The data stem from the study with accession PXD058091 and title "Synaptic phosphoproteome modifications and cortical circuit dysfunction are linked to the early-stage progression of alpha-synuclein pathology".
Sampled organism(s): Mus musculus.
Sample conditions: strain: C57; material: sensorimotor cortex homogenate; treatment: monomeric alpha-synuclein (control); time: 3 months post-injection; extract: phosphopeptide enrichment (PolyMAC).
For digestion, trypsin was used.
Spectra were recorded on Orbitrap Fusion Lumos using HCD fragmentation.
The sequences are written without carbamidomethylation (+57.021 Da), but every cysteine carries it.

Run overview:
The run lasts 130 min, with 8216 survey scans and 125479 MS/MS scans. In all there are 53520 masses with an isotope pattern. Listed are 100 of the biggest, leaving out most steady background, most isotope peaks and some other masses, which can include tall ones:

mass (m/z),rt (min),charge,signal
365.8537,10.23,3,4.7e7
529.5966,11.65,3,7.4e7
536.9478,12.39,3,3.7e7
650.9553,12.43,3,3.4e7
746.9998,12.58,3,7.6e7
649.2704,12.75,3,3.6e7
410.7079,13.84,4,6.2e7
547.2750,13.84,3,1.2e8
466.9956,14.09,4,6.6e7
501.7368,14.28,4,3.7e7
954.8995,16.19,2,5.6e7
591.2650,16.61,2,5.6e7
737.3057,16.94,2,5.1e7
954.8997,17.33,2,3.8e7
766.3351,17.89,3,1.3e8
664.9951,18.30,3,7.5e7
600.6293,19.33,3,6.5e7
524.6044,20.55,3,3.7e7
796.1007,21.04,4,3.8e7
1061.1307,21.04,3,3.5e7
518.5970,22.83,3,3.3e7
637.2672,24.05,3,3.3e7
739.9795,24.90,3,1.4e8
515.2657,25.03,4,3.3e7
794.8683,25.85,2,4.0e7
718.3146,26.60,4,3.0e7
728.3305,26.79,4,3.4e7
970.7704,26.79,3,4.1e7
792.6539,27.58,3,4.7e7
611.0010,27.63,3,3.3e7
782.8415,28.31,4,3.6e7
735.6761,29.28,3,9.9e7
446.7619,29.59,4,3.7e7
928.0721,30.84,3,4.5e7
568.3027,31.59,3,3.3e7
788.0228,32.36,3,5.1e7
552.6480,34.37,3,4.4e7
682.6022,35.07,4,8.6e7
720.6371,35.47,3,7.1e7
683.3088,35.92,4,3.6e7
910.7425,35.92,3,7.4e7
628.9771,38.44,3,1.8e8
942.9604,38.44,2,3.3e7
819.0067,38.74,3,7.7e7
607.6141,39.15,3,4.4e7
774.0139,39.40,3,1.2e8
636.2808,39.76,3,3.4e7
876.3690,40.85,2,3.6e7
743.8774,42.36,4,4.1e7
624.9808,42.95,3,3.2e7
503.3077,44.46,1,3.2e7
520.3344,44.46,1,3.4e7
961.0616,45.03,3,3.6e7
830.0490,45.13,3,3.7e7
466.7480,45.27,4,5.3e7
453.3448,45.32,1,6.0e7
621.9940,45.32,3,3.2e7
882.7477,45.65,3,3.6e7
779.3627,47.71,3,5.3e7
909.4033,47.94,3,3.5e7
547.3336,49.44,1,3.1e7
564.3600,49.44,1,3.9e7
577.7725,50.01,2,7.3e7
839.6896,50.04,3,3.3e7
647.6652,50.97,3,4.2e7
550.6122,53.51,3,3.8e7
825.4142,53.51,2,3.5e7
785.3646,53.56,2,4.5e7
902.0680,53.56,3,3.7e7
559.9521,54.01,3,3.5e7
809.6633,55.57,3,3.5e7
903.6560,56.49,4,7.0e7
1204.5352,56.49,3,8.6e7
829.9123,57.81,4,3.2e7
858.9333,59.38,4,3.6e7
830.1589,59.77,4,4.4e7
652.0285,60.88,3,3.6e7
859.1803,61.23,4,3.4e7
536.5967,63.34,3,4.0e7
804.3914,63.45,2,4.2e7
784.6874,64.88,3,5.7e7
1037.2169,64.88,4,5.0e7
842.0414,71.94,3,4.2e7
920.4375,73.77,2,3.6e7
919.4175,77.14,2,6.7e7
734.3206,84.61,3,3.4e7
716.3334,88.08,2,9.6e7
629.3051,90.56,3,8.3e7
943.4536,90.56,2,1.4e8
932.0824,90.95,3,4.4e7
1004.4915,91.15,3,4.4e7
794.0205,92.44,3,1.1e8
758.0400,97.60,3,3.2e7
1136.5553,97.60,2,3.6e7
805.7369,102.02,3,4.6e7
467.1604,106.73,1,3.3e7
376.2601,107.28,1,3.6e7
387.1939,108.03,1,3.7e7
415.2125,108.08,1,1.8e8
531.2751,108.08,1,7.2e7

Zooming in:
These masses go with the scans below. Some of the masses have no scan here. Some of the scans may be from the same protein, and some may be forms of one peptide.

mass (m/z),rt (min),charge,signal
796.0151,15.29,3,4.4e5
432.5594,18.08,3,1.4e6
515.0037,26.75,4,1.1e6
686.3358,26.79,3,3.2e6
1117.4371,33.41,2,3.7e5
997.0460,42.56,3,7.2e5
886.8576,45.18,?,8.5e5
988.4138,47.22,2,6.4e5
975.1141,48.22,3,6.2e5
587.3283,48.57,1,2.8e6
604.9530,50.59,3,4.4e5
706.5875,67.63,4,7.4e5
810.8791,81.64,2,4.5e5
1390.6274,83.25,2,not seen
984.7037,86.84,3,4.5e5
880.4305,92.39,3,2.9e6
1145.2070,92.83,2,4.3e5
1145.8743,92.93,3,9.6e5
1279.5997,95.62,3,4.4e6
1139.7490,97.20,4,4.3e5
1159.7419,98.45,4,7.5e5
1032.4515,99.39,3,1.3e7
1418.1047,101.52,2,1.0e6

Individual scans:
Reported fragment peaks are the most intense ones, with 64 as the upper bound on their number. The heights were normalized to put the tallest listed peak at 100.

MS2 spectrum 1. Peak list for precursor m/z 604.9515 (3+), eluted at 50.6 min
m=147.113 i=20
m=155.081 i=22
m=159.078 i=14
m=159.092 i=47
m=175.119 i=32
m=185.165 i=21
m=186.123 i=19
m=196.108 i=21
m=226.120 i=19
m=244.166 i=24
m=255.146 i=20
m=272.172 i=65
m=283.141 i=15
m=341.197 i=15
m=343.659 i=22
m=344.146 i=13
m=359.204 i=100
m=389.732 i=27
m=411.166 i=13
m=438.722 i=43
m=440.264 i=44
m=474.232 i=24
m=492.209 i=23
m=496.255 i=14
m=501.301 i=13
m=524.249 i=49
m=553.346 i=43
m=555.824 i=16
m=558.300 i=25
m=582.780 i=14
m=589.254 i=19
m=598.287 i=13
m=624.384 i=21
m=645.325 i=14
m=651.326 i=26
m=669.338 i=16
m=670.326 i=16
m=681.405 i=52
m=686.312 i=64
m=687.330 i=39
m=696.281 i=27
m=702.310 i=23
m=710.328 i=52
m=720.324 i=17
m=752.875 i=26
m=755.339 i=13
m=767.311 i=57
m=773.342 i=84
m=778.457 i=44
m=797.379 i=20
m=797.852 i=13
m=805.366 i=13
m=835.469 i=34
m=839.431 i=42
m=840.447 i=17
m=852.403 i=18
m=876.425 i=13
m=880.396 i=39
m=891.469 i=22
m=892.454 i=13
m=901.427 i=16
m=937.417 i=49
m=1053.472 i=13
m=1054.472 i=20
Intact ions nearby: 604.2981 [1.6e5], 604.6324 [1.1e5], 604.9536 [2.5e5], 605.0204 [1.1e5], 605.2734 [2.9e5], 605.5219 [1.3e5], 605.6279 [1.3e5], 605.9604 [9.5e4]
Ions assigned: 175.119 (y1); 272.172 (y2); 651.326 (y5); 438.722 (y8(2+)); 696.281 (b6); 767.311 (b7); 880.396 (b8); 937.417 (b9); 255.146 (y2-NH3); 341.197 (y3-H3PO4); 440.264 (y4-H3PO4); 553.346 (y5-H3PO4); 624.384 (y6-H3PO4); 681.405 (y7-H3PO4); 778.457 (y8-H3PO4); 389.732 (y8-H3PO4(2+)); 155.081 (b2-H2O); 669.338 (b7-H3PO4); 852.403 (a8); 226.120 (int PGA); 283.141 (int GPGA)
ID: ATRS(ph)AEALGPGALVS(ph)PR
Match confidence: weak
Runners-up: AT(ph)RSAEALGPGALVS(ph)PR, weak
These differ only in where the modification sits.
From: Rho GTPase-activating protein 23 (Arhgap23, Q69ZH9)

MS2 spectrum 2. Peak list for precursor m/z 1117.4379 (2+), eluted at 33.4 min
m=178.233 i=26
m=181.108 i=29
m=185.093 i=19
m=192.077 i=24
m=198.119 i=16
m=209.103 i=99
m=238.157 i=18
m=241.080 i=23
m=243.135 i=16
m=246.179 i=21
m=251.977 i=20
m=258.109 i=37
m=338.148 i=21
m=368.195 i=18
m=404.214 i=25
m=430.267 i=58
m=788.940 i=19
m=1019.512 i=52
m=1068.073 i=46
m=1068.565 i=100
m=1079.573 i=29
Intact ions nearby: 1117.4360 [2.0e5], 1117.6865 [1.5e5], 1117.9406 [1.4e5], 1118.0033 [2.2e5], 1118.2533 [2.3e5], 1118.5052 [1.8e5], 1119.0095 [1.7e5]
Ions assigned: nothing assigned
ID: unknown

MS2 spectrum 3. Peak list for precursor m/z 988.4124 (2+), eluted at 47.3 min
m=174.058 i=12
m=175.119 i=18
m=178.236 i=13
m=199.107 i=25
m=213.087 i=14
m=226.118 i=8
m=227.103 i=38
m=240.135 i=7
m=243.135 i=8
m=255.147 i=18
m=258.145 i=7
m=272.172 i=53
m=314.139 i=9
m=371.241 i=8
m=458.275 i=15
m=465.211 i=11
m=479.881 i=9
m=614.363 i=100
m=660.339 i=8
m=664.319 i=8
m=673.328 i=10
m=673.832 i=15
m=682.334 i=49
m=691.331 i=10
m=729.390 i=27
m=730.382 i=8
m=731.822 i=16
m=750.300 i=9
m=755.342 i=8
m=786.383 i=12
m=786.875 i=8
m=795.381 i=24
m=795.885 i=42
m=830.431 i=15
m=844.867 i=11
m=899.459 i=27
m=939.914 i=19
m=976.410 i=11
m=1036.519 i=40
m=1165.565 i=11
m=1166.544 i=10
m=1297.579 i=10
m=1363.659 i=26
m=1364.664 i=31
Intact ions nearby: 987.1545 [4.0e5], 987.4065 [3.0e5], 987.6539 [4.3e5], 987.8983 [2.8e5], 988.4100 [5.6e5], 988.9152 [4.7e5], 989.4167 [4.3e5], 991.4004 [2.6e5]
Ions assigned: 175.119 (y1); 272.172 (y2); 371.241 (y3); 458.275 (y4); 614.363 (y6); 729.390 (y7); 830.431 (y8); 174.058 (b1); 255.147 (y2-NH3); 899.459 (y9-H3PO4); 1036.519 (y10-H3PO4); 1165.565 (y11-H3PO4); 1363.659 (y13-H3PO4); 682.334 (y13-H3PO4(2+)); 795.381 (y15-H3PO4(2+)); 199.107 (int PT); 213.087 (int DP); 227.103 (int PE); 465.211 (int PTEH); 795.885 (y15-H3PO4(2+) isotope); 1364.664 (y13-H3PO4 isotope)
ID: (ac)-MDPEPTEHS(ph)TDGVSVPR
Match confidence: strong
Runners-up: none in contention
From: Isoform 2 of Amino acid transporter heavy chain SLC3A2 (Slc3a2, P10852-2)

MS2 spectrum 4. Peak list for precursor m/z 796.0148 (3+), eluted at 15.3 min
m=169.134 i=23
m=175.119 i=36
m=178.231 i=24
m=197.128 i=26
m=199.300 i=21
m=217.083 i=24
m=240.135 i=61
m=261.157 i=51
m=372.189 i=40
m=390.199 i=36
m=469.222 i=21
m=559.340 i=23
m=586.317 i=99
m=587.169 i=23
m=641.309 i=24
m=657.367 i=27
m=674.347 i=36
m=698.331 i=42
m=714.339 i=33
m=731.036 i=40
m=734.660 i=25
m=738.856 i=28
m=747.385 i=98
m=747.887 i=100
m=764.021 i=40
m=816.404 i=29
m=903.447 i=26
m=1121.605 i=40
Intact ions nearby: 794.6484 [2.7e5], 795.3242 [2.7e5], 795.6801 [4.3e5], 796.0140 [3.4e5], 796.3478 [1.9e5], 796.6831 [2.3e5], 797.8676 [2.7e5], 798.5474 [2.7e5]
Ions assigned: 261.157 (y2); 390.199 (y3); 586.317 (y5); 816.404 (y7); 903.447 (y8); 372.189 (y3-H2O); 698.331 (y6-NH3); 240.135 (b3-H3PO4)
ID: GT(ph)VTGERQSGDGQESTEPVENK with an M+1 precursor
Match confidence: weak
Runners-up: GTVTGERQS(ph)GDGQESTEPVENK with an M+1 precursor, very weak; GTVT(ph)GERQSGDGQESTEPVENK with an M+1 precursor, very weak
These differ only in where the modification sits.
From: Protein CASC3 (Casc3, Q8K3W3)

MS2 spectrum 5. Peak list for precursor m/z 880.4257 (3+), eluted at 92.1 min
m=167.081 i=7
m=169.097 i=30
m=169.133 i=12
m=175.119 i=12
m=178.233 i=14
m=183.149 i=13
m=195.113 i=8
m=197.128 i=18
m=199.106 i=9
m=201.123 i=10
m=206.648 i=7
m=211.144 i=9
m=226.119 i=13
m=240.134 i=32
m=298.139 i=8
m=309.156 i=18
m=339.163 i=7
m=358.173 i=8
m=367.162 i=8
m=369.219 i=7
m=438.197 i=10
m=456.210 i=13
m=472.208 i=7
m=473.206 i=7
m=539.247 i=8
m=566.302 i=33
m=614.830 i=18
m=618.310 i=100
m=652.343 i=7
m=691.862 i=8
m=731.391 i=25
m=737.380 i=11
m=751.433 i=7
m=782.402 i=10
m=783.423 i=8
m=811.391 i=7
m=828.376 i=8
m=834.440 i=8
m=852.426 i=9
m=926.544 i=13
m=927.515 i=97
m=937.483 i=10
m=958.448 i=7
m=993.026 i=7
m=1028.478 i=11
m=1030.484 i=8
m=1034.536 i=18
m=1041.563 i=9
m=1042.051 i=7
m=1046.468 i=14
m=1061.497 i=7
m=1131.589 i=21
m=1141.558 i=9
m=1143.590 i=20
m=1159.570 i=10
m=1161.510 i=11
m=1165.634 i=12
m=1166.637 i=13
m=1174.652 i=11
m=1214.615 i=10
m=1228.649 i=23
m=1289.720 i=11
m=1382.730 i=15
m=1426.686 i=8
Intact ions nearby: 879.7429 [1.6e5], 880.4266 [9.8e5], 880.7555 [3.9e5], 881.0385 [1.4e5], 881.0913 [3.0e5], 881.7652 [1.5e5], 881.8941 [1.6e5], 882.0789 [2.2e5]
Ions assigned: 618.310 (y6); 731.391 (y7); 927.515 (y9); 1143.590 (y11); 1214.615 (y12); 691.862 (y14(2+)); 828.376 (b9-H3PO4); 1159.570 (b12-H3PO4); 240.134 (int PAA); 456.210 (int PAASE); 472.208 (int PSSAE)
ID: GSGS(ph)VDETLFALPAASEPVIPSSAEK
Match confidence: weak
Runners-up: GS(ph)GSVDETLFALPAASEPVIPSSAEK, very weak; GSGSVDET(ph)LFALPAASEPVIPSSAEK, very weak
These differ only in where the modification sits.
From: Reticulon-4 (Rtn4, Q99P72)

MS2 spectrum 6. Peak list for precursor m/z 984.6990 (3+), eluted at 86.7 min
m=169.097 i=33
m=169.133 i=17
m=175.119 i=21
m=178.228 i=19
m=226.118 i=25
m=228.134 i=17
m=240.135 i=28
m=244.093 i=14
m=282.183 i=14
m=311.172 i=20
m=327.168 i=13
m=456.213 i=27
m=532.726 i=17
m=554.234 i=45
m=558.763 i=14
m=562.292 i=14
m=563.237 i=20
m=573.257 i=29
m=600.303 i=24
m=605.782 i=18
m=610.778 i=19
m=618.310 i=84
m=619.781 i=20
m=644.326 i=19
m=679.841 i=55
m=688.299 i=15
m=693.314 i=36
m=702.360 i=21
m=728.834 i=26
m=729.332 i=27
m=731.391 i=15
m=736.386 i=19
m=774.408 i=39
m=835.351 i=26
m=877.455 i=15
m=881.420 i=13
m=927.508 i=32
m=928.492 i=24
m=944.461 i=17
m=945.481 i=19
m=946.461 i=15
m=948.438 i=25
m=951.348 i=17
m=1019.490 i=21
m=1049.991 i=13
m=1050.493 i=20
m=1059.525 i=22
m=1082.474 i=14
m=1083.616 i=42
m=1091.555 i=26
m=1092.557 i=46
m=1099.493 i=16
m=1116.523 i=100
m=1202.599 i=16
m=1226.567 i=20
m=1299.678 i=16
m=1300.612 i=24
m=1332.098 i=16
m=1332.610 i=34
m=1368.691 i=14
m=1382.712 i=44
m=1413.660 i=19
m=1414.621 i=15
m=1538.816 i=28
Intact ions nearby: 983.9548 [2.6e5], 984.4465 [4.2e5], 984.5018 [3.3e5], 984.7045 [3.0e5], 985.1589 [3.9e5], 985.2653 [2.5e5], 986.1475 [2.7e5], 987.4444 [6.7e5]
Ions assigned: 175.119 (y1); 573.257 (y4); 835.351 (y6); 948.438 (y7); 1116.523 (y9); 558.763 (y9(2+)); 244.093 (b3); 1099.493 (y9-NH3)
ID: EGGIDVS(ph)DS(ph)DDEDDNLPAIFDTCHR
Match confidence: strong
Runners-up: none in contention
From: RNA polymerase I-specific transcription initiation factor RRN3 (Rrn3, B2RS91)

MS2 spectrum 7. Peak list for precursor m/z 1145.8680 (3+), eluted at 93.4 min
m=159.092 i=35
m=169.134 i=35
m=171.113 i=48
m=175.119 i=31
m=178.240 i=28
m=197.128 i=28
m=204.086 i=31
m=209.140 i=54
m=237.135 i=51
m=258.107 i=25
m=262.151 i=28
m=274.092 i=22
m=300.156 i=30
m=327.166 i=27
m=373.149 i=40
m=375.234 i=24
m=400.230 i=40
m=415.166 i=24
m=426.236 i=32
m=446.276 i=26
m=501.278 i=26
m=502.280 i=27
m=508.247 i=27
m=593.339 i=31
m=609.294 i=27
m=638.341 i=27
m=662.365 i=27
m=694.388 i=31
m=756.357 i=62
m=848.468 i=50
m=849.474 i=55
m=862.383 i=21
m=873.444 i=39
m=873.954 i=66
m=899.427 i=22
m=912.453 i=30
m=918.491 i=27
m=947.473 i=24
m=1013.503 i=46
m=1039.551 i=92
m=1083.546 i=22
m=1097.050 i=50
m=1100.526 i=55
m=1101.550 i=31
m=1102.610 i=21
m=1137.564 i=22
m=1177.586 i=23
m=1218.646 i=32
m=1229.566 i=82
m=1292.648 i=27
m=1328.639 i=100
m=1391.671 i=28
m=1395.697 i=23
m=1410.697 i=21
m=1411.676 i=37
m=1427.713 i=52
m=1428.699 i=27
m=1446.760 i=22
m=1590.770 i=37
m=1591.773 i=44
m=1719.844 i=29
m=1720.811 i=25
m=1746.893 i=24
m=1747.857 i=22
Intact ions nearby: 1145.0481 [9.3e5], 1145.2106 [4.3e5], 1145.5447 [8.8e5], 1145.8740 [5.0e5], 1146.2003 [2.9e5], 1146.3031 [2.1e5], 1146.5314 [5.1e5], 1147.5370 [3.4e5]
Ions assigned: 175.119 (y1); 262.151 (y2); 375.234 (y3); 446.276 (y4); 593.339 (y5); 694.388 (y6); 1039.551 (y9); 237.135 (b2); 662.365 (b7); 848.468 (b9); 1137.564 (b12); 1292.648 (y12-H3PO4); 1391.671 (b15-H3PO4); 209.140 (a2); 327.166 (int PASA); 426.236 (int PASAV); 849.474 (b9 isotope)
ID: HVPASAVVSSAMNS(ph)APVLGTSPSS(ph)PTFTFALSR with an M+2 precursor
Match confidence: very weak
Runners-up: HVPASAVVSSAMNSAPVLGTS(ph)PSS(ph)PTFTFALSR with an M+2 precursor, very weak; HVPASAVVSS(ph)AMNSAPVLGTSPSS(ph)PTFTFALSR with an M+2 precursor, very weak; HVPASAVVSSAMNSAPVLGT(ph)SPSS(ph)PTFTFALSR with an M+2 precursor, very weak
These differ only in where the modification sits.
From: Rho GTPase-activating protein 23 (Arhgap23, Q69ZH9), if the peptide is right

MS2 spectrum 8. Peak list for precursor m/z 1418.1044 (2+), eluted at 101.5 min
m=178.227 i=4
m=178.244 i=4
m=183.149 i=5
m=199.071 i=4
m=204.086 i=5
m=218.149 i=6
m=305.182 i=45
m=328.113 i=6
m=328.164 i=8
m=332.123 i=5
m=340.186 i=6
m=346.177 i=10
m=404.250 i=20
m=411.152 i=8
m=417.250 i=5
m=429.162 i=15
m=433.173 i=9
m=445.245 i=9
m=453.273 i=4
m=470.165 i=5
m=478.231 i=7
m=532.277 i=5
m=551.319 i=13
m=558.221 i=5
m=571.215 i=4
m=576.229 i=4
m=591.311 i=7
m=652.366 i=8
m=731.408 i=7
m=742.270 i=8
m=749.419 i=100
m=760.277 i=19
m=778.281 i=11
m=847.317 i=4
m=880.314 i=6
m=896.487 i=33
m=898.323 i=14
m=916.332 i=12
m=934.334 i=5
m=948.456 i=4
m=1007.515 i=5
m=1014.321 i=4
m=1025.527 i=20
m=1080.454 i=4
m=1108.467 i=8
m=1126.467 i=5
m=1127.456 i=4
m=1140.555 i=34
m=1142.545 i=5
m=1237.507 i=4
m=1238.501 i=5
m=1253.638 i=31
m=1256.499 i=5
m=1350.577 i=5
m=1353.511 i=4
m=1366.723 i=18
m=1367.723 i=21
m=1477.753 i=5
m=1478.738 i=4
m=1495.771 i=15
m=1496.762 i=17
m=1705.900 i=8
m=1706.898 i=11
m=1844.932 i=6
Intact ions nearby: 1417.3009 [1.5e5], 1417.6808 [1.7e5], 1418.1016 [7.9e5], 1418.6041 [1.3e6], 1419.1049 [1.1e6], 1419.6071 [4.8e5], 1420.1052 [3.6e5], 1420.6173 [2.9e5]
Ions assigned: 218.149 (y2); 305.182 (y3); 404.250 (y4); 551.319 (y5); 652.366 (y6); 749.419 (y7); 896.487 (y8); 1025.527 (y9); 1140.555 (y10); 1253.638 (y11); 1366.723 (y12); 1495.771 (y13); 1705.900 (y15); 731.408 (y7-H2O); 1007.515 (y9-H2O); 1477.753 (y13-H2O); 1478.738 (y13-NH3); 199.071 (b2-H2O); 328.113 (b3-H2O); 429.162 (b4-H2O); 576.229 (b5-H2O); 778.281 (b7-H2O); 328.164 (int FPT-H2O); 340.186 (int PIE); 346.177 (int FPT); 445.245 (int PTFV); 453.273 (int PIEI); 532.277 (int PTFVS); 1367.723 (y12 isotope); 1496.762 (y13 isotope); 1706.898 (y15 isotope)
ID: ESETFSDS(ph)S(ph)PIEIIDEFPTFVSAK
Match confidence: very weak
Runners-up: ESETFS(ph)DSS(ph)PIEIIDEFPTFVSAK, very weak; ES(ph)ETFSDSS(ph)PIEIIDEFPTFVSAK, very weak; ESET(ph)FSDSS(ph)PIEIIDEFPTFVSAK, very weak
These differ only in where the modification sits.
From: Reticulon-4 (Rtn4, Q99P72)

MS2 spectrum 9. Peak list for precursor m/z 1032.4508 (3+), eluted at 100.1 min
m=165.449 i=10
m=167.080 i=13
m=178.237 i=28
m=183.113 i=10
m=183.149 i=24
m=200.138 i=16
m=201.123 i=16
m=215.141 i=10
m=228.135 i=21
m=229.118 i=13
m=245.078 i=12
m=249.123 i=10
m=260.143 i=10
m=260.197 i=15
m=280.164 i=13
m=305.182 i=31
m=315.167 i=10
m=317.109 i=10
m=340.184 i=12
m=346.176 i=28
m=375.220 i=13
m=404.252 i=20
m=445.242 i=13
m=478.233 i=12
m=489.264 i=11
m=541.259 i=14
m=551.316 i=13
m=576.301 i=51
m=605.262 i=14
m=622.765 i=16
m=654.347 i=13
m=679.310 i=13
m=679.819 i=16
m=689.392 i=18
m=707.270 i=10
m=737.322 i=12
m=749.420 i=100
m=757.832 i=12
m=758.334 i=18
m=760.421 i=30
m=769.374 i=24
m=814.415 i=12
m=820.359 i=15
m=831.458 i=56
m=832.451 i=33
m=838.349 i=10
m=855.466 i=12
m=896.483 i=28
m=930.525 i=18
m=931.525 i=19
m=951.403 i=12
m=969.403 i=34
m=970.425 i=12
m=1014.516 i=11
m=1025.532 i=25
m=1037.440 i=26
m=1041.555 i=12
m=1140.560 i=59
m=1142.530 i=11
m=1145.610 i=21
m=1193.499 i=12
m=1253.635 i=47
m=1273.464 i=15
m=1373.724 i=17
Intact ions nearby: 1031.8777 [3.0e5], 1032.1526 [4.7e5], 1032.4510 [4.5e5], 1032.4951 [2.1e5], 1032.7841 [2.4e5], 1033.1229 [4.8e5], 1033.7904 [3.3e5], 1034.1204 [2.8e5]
Ions assigned: 305.182 (y3); 404.252 (y4); 551.316 (y5); 749.420 (y7); 375.220 (y7(2+)); 896.483 (y8); 1025.532 (y9); 1140.560 (y10); 1253.635 (y11); 260.143 (b2); 605.262 (b5); 200.138 (y2-H2O); 201.123 (y2-NH3); 1037.440 (b9-H3PO4); 346.176 (int FPT); 445.242 (int PTFV)
ID: MKESETFS(ph)DSS(ph)PIEIIDEFPTFVSAK with an M+1 precursor
Match confidence: very weak
Runners-up: MKESET(ph)FSDSS(ph)PIEIIDEFPTFVSAK with an M+1 precursor, very weak; MKESETFSDS(ph)S(ph)PIEIIDEFPTFVSAK with an M+1 precursor, very weak; MKESETFS(ph)DS(ph)SPIEIIDEFPTFVSAK with an M+1 precursor, very weak
These differ only in where the modification sits.
From: Reticulon-4 (Rtn4, Q99P72), if the peptide is right

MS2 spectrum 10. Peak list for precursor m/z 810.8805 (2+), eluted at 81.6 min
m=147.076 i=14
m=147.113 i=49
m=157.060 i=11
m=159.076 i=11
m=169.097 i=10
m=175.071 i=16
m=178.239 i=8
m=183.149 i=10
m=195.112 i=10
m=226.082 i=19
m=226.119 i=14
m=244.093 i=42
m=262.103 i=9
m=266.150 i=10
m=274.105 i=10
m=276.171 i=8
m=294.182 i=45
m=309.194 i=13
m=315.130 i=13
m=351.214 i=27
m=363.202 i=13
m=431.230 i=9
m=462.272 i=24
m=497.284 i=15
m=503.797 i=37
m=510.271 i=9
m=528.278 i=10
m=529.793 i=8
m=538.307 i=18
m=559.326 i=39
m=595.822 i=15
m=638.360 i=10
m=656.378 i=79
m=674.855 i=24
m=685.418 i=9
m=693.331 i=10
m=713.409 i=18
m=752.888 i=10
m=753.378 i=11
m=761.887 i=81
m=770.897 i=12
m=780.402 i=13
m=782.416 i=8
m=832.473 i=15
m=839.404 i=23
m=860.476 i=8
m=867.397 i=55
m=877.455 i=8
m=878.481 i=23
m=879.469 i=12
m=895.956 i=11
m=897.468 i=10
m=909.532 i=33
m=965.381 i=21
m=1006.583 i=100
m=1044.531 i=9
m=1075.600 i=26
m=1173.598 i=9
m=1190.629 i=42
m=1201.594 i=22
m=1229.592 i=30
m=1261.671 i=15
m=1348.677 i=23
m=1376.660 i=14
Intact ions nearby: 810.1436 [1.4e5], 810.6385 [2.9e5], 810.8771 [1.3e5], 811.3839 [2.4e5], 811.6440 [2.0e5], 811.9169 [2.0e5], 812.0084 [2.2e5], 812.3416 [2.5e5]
Ions assigned: 147.113 (y1); 294.182 (y2); 462.272 (y4); 559.326 (y5); 656.378 (y6); 909.532 (y8); 1006.583 (y9); 503.797 (y9(2+)); 175.071 (b2); 262.103 (b3); 965.381 (b9); 276.171 (y2-H2O); 1075.600 (y10-H3PO4); 538.307 (y10-H3PO4(2+)); 1190.629 (y11-H3PO4); 595.822 (y11-H3PO4(2+)); 1261.671 (y12-H3PO4); 674.855 (y13-H3PO4(2+)); 157.060 (b2-H2O); 244.093 (b3-H2O); 315.130 (b4-H2O); 867.397 (b9-H3PO4); 1229.592 (b13-H3PO4); 1376.660 (b14-H3PO4); 147.076 (a2); 761.887 (precursor-H3PO4(2+)); 159.076 (int SA); 169.097 (int PA); 195.112 (int PP); 266.150 (int PPA); 274.105 (int SAD); 351.214 (int PPR); 363.202 (int PPPA); 510.271 (int PPPAF)
ID: SSSADS(ph)PPRPPPAFK
Match confidence: very strong
Runners-up: none in contention
From: Reticulon-4 (Rtn4, Q99P72)

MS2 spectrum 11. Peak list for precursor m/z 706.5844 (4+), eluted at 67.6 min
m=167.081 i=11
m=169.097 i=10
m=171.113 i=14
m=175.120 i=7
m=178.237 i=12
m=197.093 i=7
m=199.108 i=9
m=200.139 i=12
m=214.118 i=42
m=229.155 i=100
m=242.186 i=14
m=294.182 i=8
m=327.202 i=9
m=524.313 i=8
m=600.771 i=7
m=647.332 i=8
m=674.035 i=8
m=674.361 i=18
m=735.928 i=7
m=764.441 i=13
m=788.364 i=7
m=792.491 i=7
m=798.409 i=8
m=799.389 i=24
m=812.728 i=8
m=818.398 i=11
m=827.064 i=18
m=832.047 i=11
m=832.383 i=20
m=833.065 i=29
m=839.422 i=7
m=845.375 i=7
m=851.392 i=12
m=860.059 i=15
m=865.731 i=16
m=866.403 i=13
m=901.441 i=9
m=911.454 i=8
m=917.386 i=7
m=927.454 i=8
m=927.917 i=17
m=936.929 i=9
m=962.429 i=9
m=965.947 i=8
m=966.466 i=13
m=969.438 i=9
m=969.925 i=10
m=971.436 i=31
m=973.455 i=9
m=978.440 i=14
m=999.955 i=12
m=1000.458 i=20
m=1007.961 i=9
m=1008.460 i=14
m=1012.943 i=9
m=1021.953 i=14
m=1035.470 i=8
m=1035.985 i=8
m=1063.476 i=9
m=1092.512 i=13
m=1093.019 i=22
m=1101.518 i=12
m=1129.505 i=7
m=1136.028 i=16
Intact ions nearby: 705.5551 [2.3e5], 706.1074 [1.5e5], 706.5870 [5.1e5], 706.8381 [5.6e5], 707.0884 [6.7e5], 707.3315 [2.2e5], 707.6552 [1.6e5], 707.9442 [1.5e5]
Ions assigned: nothing assigned
ID: none found

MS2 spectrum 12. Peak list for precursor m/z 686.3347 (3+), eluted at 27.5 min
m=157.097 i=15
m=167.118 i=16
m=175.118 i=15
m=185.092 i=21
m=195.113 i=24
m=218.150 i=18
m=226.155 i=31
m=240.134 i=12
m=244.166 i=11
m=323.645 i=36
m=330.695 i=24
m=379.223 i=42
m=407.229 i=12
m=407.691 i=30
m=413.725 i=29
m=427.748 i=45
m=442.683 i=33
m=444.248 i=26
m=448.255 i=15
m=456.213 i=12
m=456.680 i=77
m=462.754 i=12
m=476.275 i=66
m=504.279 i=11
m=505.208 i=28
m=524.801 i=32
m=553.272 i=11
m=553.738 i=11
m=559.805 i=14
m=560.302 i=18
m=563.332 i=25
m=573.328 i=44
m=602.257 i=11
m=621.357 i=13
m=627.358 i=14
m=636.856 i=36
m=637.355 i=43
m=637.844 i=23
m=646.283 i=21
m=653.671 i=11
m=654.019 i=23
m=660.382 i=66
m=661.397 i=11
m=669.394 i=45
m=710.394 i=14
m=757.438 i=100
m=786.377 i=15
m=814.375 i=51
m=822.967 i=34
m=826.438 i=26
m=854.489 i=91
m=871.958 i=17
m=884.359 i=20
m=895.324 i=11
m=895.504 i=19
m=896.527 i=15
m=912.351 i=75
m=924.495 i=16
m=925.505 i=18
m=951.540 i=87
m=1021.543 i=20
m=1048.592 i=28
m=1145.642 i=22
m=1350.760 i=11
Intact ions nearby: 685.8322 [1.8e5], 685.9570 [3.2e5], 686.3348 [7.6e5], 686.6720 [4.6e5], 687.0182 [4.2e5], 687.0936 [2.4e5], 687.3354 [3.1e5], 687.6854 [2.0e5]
Ions assigned: 175.118 (y1); 563.332 (y5); 660.382 (y6); 330.695 (y6(2+)); 757.438 (y7); 379.223 (y7(2+)); 854.489 (y8); 427.748 (y8(2+)); 951.540 (y9); 476.275 (y9(2+)); 1048.592 (y10); 524.801 (y10(2+)); 1145.642 (y11); 573.328 (y11(2+)); 912.351 (b7); 456.680 (b7(2+)); 505.208 (b8(2+)); 553.738 (b9(2+)); 602.257 (b10(2+)); 646.283 (b5-H3PO4); 323.645 (b5-H3PO4(2+)); 814.375 (b7-H3PO4); 895.324 (b7-NH3); 407.691 (b7-H3PO4(2+)); 456.213 (b8-H3PO4(2+)); 553.272 (b10-H3PO4(2+)); 884.359 (a7); 653.671 (precursor-H3PO4(3+)); 167.118 (int PP-CO); 195.113 (int PP)
ID: RRS(ph)PS(ph)PAPPPPPPPPPPR
Match confidence: very strong
Runners-up: none in contention
From: Serine/arginine repetitive matrix protein 1 (Srrm1, Q52KI8)

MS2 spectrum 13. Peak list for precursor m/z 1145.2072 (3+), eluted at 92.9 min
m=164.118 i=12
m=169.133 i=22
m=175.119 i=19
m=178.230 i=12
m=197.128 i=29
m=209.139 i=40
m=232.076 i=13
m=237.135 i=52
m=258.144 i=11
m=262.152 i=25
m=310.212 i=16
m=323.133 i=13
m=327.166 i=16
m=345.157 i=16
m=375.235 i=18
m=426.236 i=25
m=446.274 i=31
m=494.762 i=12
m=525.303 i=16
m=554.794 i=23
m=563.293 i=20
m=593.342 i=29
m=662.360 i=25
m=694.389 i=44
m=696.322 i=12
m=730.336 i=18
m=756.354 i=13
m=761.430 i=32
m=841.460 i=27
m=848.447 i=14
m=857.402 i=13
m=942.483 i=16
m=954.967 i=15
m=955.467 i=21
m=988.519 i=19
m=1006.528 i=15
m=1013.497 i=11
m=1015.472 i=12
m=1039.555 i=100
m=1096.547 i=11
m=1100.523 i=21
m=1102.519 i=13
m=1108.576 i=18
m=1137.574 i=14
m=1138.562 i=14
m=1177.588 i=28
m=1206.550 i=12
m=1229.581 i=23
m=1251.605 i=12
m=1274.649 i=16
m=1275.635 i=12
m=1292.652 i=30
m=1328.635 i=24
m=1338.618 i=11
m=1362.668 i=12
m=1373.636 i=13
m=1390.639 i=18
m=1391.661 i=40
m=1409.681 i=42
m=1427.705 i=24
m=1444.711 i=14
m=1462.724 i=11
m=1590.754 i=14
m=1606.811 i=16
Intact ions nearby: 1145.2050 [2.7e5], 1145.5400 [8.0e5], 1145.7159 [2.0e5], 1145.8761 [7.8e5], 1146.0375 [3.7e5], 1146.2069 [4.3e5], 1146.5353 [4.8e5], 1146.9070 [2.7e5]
Ions assigned: 175.119 (y1); 262.152 (y2); 375.235 (y3); 446.274 (y4); 593.342 (y5); 694.389 (y6); 841.460 (y7); 1039.555 (y9); 1206.550 (y10); 1390.639 (y12); 237.135 (b2); 563.293 (b6); 662.360 (b7); 761.430 (b8); 1006.528 (b11); 1137.574 (b12); 1251.605 (b13); 1409.681 (b15); 1108.576 (y10-H3PO4); 554.794 (y10-H3PO4(2+)); 1292.652 (y12-H3PO4); 730.336 (y13-H3PO4(2+)); 988.519 (b11-H2O); 494.762 (b11-H2O(2+)); 1391.661 (b15-H2O); 209.139 (a2); 169.133 (int VP-CO); 197.128 (int VP); 258.144 (int SAV); 310.212 (int PVL); 327.166 (int PASA); 426.236 (int PASAV); 525.303 (int PASAVV)
ID: HVPASAVVSSAMNSAPVLGTS(ph)PSS(ph)PTFTFALSR
Match confidence: strong
Runners-up: none in contention
From: Rho GTPase-activating protein 23 (Arhgap23, Q69ZH9)
Probably co-isolated: WGEAGAEYVVESTGVFTTMEK, charge 2, m/z 1146.03; its peaks: 756.354 (y6); 1013.497 (y9); 1100.523 (y10); 1328.635 (y12); 1427.705 (y13)

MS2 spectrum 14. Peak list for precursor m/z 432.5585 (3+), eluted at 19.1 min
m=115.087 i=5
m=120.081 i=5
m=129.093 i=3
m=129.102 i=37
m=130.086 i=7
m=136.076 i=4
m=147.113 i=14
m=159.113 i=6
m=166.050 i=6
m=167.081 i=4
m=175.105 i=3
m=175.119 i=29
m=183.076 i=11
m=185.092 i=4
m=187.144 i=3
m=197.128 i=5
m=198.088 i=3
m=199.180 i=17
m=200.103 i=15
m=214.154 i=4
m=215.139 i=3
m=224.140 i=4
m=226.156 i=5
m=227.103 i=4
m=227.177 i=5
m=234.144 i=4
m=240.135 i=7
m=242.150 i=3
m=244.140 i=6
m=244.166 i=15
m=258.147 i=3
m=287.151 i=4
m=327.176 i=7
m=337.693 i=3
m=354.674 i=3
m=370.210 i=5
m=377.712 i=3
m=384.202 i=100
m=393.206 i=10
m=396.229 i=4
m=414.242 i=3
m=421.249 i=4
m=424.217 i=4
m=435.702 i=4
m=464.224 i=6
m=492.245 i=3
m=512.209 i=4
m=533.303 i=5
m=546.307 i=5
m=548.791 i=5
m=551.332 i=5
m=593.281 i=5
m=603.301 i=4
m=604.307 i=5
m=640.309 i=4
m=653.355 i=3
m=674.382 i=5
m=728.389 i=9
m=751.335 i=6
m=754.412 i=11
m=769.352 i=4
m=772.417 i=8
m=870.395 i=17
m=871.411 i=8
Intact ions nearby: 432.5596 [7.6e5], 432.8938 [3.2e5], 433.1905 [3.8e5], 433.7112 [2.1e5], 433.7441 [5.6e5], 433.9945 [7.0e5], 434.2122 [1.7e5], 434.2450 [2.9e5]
Ions assigned: 147.113 (y1); 244.166 (y2); 512.209 (y4); 640.309 (y5); 769.352 (y6); 870.395 (y7); 435.702 (y7(2+)); 492.245 (y8(2+)); 548.791 (y9(2+)); 200.103 (b2); 129.102 (y1-H2O); 130.086 (y1-NH3); 226.156 (y2-H2O); 751.335 (y6-H2O); 772.417 (y7-H3PO4); 604.307 (y10-NH3(2+)); 183.076 (b2-NH3)
ID: AQIITEKTS(ph)PK
Match confidence: moderate
Runners-up: AQIITEKT(ph)SPK, very weak
These differ only in where the modification sits.
From: Reticulon-4 (Rtn4, Q99P72)

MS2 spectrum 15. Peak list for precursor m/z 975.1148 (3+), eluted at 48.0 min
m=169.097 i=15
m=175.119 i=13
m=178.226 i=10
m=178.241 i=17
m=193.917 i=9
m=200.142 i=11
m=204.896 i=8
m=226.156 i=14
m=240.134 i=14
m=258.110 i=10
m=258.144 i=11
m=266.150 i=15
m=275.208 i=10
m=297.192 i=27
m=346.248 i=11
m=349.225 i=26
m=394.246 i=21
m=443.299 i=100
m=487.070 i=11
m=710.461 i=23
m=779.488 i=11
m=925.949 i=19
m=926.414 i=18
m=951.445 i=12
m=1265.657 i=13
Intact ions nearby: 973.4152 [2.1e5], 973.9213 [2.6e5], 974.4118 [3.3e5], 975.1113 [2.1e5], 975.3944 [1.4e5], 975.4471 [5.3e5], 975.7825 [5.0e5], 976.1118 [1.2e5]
Ions assigned: 275.208 (y2); 346.248 (y3); 443.299 (y4); 710.461 (y7); 226.156 (b2); 394.246 (b4); 779.488 (y8-H3PO4); 169.097 (int PA); 200.142 (int AK); 266.150 (int PPA); 297.192 (int PAK)
ID: KPPAPPS(ph)PVQSQS(ph)PSTNWS(ph)PAVPAKK
Match confidence: very weak
Runners-up: KPPAPPS(ph)PVQSQSPS(ph)TNWS(ph)PAVPAKK, very weak; KPPAPPS(ph)PVQS(ph)QSPSTNWS(ph)PAVPAKK, very weak; KPPAPPSPVQSQS(ph)PS(ph)TNWS(ph)PAVPAKK, very weak
These differ only in where the modification sits.
From: Serine/arginine repetitive matrix protein 1 (Srrm1, Q52KI8), if the peptide is right

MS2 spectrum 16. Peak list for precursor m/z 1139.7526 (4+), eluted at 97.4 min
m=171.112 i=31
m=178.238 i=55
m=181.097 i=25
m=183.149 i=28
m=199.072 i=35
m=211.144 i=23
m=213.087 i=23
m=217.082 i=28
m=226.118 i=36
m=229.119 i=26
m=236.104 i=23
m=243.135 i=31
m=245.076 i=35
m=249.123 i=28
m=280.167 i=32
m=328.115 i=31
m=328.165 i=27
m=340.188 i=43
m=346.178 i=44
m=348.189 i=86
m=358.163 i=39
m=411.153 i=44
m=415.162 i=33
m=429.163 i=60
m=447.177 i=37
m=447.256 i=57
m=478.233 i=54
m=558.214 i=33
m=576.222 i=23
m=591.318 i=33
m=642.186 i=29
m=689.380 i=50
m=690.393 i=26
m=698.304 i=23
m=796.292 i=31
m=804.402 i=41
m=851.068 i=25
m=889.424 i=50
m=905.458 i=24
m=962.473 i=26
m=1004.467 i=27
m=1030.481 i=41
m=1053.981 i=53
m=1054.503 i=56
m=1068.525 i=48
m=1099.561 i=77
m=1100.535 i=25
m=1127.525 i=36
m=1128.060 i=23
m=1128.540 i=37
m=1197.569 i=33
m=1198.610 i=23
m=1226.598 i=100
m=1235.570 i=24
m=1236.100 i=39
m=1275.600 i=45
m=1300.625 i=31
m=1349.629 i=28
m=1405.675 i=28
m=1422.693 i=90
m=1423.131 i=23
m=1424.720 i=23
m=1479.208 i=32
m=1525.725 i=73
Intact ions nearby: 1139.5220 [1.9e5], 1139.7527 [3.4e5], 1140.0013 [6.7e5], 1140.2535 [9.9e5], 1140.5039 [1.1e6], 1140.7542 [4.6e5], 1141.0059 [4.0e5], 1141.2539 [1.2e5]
Ions assigned: 348.189 (y3); 447.256 (y4); 689.380 (y6); 804.402 (y7); 905.458 (y8); 1068.525 (y9); 1197.569 (y10); 1422.693 (y12); 1275.600 (y22(2+)); 217.082 (b2); 447.177 (b4); 796.292 (b7); 1405.675 (y12-NH3); 1004.467 (y18-H3PO4(2+)); 1127.525 (y20-H3PO4(2+)); 1226.598 (y22-H3PO4(2+)); 199.072 (b2-H2O); 328.115 (b3-H2O); 429.163 (b4-H2O); 576.222 (b5-H2O); 328.165 (int FPT-H2O); 340.188 (int PIE); 346.178 (int FPT); 358.163 (int IDE)
ID: ESETFSDSS(ph)PIEIIDEFPTFVSAKDDS(ph)PKEYTDLEVSNK
Match confidence: weak
Runners-up: ESETFSDSS(ph)PIEIIDEFPTFVS(ph)AKDDSPKEYTDLEVSNK, very weak; ESETFSDS(ph)SPIEIIDEFPTFVSAKDDS(ph)PKEYTDLEVSNK, very weak
These differ only in where the modification sits.
From: Reticulon-4 (Rtn4, Q99P72), if the peptide is right

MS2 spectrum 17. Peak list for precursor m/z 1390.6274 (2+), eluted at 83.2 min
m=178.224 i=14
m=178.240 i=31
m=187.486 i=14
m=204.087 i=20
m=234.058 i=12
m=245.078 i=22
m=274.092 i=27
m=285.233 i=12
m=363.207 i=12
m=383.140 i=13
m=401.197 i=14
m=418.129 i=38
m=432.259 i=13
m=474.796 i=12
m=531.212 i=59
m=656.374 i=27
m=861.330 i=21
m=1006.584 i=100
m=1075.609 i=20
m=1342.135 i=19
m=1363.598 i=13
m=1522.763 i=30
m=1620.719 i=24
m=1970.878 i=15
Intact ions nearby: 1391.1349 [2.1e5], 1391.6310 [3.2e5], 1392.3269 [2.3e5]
Ions assigned: 656.374 (y6); 1006.584 (y9); 418.129 (b3); 531.212 (b4); 861.330 (b7); 1075.609 (y10-H3PO4); 1522.763 (y15-H3PO4); 245.078 (int ED)
ID: (ac)-MEDIDQSSLVSSSADS(ph)PPRPPPAFK
Match confidence: strong
Runners-up: none in contention
From: Reticulon-4 (Rtn4, Q99P72)

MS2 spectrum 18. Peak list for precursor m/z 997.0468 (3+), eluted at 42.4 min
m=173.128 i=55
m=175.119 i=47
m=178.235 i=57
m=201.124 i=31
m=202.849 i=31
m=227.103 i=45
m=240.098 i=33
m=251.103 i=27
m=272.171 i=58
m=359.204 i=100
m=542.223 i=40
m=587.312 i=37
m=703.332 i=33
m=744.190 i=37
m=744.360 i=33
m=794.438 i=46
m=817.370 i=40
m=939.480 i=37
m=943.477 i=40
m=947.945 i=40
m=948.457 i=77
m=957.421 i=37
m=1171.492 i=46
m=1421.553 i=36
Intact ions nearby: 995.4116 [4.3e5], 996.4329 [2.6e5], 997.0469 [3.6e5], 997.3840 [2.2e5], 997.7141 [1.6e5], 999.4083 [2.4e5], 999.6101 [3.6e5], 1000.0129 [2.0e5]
Ions assigned: nothing assigned
ID: unidentified

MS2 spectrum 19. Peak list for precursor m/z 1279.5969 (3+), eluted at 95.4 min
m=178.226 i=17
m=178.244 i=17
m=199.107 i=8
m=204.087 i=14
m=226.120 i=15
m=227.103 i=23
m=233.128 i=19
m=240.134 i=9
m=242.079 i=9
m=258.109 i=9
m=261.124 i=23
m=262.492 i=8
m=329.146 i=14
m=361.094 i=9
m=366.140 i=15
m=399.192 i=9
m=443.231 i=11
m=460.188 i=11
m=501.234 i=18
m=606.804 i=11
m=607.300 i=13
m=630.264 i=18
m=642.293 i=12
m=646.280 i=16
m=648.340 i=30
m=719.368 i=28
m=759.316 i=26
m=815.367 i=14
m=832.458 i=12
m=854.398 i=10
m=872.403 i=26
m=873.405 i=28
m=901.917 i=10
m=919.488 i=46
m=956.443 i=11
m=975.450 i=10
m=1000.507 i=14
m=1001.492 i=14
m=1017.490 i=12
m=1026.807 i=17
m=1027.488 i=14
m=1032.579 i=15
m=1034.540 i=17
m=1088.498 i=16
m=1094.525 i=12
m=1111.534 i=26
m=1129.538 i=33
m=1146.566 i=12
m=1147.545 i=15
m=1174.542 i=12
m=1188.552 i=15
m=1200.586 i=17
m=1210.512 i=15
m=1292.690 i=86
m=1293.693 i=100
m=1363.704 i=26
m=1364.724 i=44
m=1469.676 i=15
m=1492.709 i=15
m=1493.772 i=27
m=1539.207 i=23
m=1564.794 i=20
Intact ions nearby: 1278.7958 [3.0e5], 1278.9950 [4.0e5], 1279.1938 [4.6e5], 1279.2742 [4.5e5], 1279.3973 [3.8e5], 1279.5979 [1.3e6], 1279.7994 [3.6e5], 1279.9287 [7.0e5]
Ions assigned: 648.340 (y5); 719.368 (y6); 832.458 (y7); 919.488 (y8); 1032.579 (y9); 1292.690 (y11); 1363.704 (y12); 501.234 (b5-H3PO4); 630.264 (b6-H3PO4); 759.316 (b7-H3PO4); 872.403 (b8-H3PO4); 1000.507 (b9-H3PO4); 1129.538 (b10-H3PO4); 329.146 (int AQE); 460.188 (int IACD); 646.280 (int PESFNA); 873.405 (b8-H3PO4 isotope); 1293.693 (y11 isotope)
ID: T(ph)SDSKEEIKEPESFNAAAQEAEAPYISIACDLIK with an M+2 precursor
Match confidence: weak
Runners-up: TSDS(ph)KEEIKEPESFNAAAQEAEAPYISIACDLIK with an M+2 precursor, very weak; TS(ph)DSKEEIKEPESFNAAAQEAEAPYISIACDLIK with an M+2 precursor, very weak
These differ only in where the modification sits.
From: Reticulon-4 (Rtn4, Q99P72)

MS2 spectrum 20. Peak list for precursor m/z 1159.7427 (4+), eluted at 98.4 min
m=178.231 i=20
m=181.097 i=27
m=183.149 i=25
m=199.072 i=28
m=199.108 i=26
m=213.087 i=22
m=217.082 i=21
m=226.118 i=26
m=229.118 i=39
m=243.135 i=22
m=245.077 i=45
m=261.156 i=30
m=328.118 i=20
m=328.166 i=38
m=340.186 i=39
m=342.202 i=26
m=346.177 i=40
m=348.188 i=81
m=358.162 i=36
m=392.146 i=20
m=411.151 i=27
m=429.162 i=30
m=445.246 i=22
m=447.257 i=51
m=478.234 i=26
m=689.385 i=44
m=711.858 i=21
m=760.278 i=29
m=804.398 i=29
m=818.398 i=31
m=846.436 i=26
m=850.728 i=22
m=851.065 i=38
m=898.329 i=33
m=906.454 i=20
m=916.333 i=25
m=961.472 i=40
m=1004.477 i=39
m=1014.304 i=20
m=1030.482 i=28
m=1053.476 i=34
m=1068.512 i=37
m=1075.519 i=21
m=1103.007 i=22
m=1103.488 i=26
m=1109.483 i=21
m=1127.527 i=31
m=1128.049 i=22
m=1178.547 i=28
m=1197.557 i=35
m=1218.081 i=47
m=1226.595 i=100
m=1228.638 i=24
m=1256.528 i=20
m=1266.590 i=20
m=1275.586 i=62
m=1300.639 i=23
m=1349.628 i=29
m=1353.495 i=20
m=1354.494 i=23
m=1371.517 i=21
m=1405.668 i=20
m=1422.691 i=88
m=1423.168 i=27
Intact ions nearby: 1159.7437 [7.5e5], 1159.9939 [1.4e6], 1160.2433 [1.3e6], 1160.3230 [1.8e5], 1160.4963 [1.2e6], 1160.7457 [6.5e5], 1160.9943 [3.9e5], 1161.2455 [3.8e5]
Ions assigned: 261.156 (y2); 348.188 (y3); 447.257 (y4); 689.385 (y6); 804.398 (y7); 1068.512 (y9); 1197.557 (y10); 1422.691 (y12); 711.858 (y12(2+)); 1053.476 (y18(2+)); 1103.007 (y19(2+)); 1275.586 (y22(2+)); 850.728 (y22(3+)); 217.082 (b2); 1405.668 (y12-NH3); 1004.477 (y18-H3PO4(2+)); 1226.595 (y22-H3PO4(2+)); 1266.590 (y22-H2O(2+)); 199.072 (b2-H2O); 328.118 (b3-H2O); 429.162 (b4-H2O); 1371.517 (b12-H3PO4); 181.097 (int PT-H2O); 199.108 (int PT); 229.118 (int ID); 243.135 (int IE); 245.077 (int DE); 328.166 (int FPT-H2O); 340.186 (int PIE); 342.202 (int IID); 346.177 (int FPT); 358.162 (int IDE); 392.146 (int DEF); 445.246 (int PTFV); 851.065 (y22(3+) isotope)
ID: ESETFS(ph)DSS(ph)PIEIIDEFPTFVSAKDDS(ph)PKEYTDLEVSNK
Match confidence: weak
Runners-up: ESET(ph)FSDSS(ph)PIEIIDEFPTFVSAKDDS(ph)PKEYTDLEVSNK, very weak; ESETFS(ph)DS(ph)SPIEIIDEFPTFVSAKDDS(ph)PKEYTDLEVSNK, very weak
These differ only in where the modification sits.
From: Reticulon-4 (Rtn4, Q99P72), if the peptide is right

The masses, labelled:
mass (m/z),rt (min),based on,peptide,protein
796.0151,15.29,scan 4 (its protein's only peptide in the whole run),GT(ph)VTGERQSGDGQESTEPVENK with an M+1 precursor (site uncertain),Casc3 (rests on one peptide)
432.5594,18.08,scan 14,AQIITEKTS(ph)PK (site uncertain),Rtn4
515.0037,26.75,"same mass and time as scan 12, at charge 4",RRS(ph)PS(ph)PAPPPPPPPPPPR,Srrm1
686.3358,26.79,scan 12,RRS(ph)PS(ph)PAPPPPPPPPPPR,Srrm1
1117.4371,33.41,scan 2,unknown,-
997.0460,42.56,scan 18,unknown,-
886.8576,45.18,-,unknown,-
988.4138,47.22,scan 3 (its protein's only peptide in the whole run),(ac)-MDPEPTEHS(ph)TDGVSVPR,Slc3a2 (rests on one peptide)
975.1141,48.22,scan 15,KPPAPPS(ph)PVQSQS(ph)PSTNWS(ph)PAVPAKK (only a guess),"Srrm1, if the peptide is right"
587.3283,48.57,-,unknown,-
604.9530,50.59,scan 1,ATRS(ph)AEALGPGALVS(ph)PR (site uncertain),Arhgap23
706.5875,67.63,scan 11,unknown,-
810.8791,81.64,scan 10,SSSADS(ph)PPRPPPAFK,Rtn4
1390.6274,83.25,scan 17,(ac)-MEDIDQSSLVSSSADS(ph)PPRPPPAFK,Rtn4
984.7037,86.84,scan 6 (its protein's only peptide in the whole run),EGGIDVS(ph)DS(ph)DDEDDNLPAIFDTCHR,Rrn3 (rests on one peptide)
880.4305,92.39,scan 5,GSGS(ph)VDETLFALPAASEPVIPSSAEK (site uncertain),Rtn4
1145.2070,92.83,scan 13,HVPASAVVSSAMNSAPVLGTS(ph)PSS(ph)PTFTFALSR,Arhgap23
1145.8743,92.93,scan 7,HVPASAVVSSAMNS(ph)APVLGTSPSS(ph)PTFTFALSR with an M+2 precursor (only a guess),"Arhgap23, if the peptide is right"
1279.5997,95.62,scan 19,T(ph)SDSKEEIKEPESFNAAAQEAEAPYISIACDLIK with an M+2 precursor (site uncertain),Rtn4
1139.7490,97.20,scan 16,ESETFSDSS(ph)PIEIIDEFPTFVSAKDDS(ph)PKEYTDLEVSNK (uncertain),"Rtn4, if the peptide is right"
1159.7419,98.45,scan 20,ESETFS(ph)DSS(ph)PIEIIDEFPTFVSAKDDS(ph)PKEYTDLEVSNK (only a guess),"Rtn4, if the peptide is right"
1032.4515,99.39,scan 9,MKESETFS(ph)DSS(ph)PIEIIDEFPTFVSAK with an M+1 precursor (only a guess),"Rtn4, if the peptide is right"
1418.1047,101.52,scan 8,ESETFSDS(ph)S(ph)PIEIIDEFPTFVSAK (site uncertain),Rtn4

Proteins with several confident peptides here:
- Scans 1 and 13: 2 peptides of Rho GTPase-activating protein 23 (Arhgap23, Q69ZH9). These scans cover residues 358-374 and 559-591 of its 1483 residues. Scan 7 may belong here too.
- Scans 5, 8, 10, 14, 17 and 19: 6 peptides of Reticulon-4 (Rtn4, Q99P72). These scans cover residues 1-25, 164-189, 481-491, 648-681 and 831-854 of its 1162 residues. Scans 9, 16 and 20 may belong here too.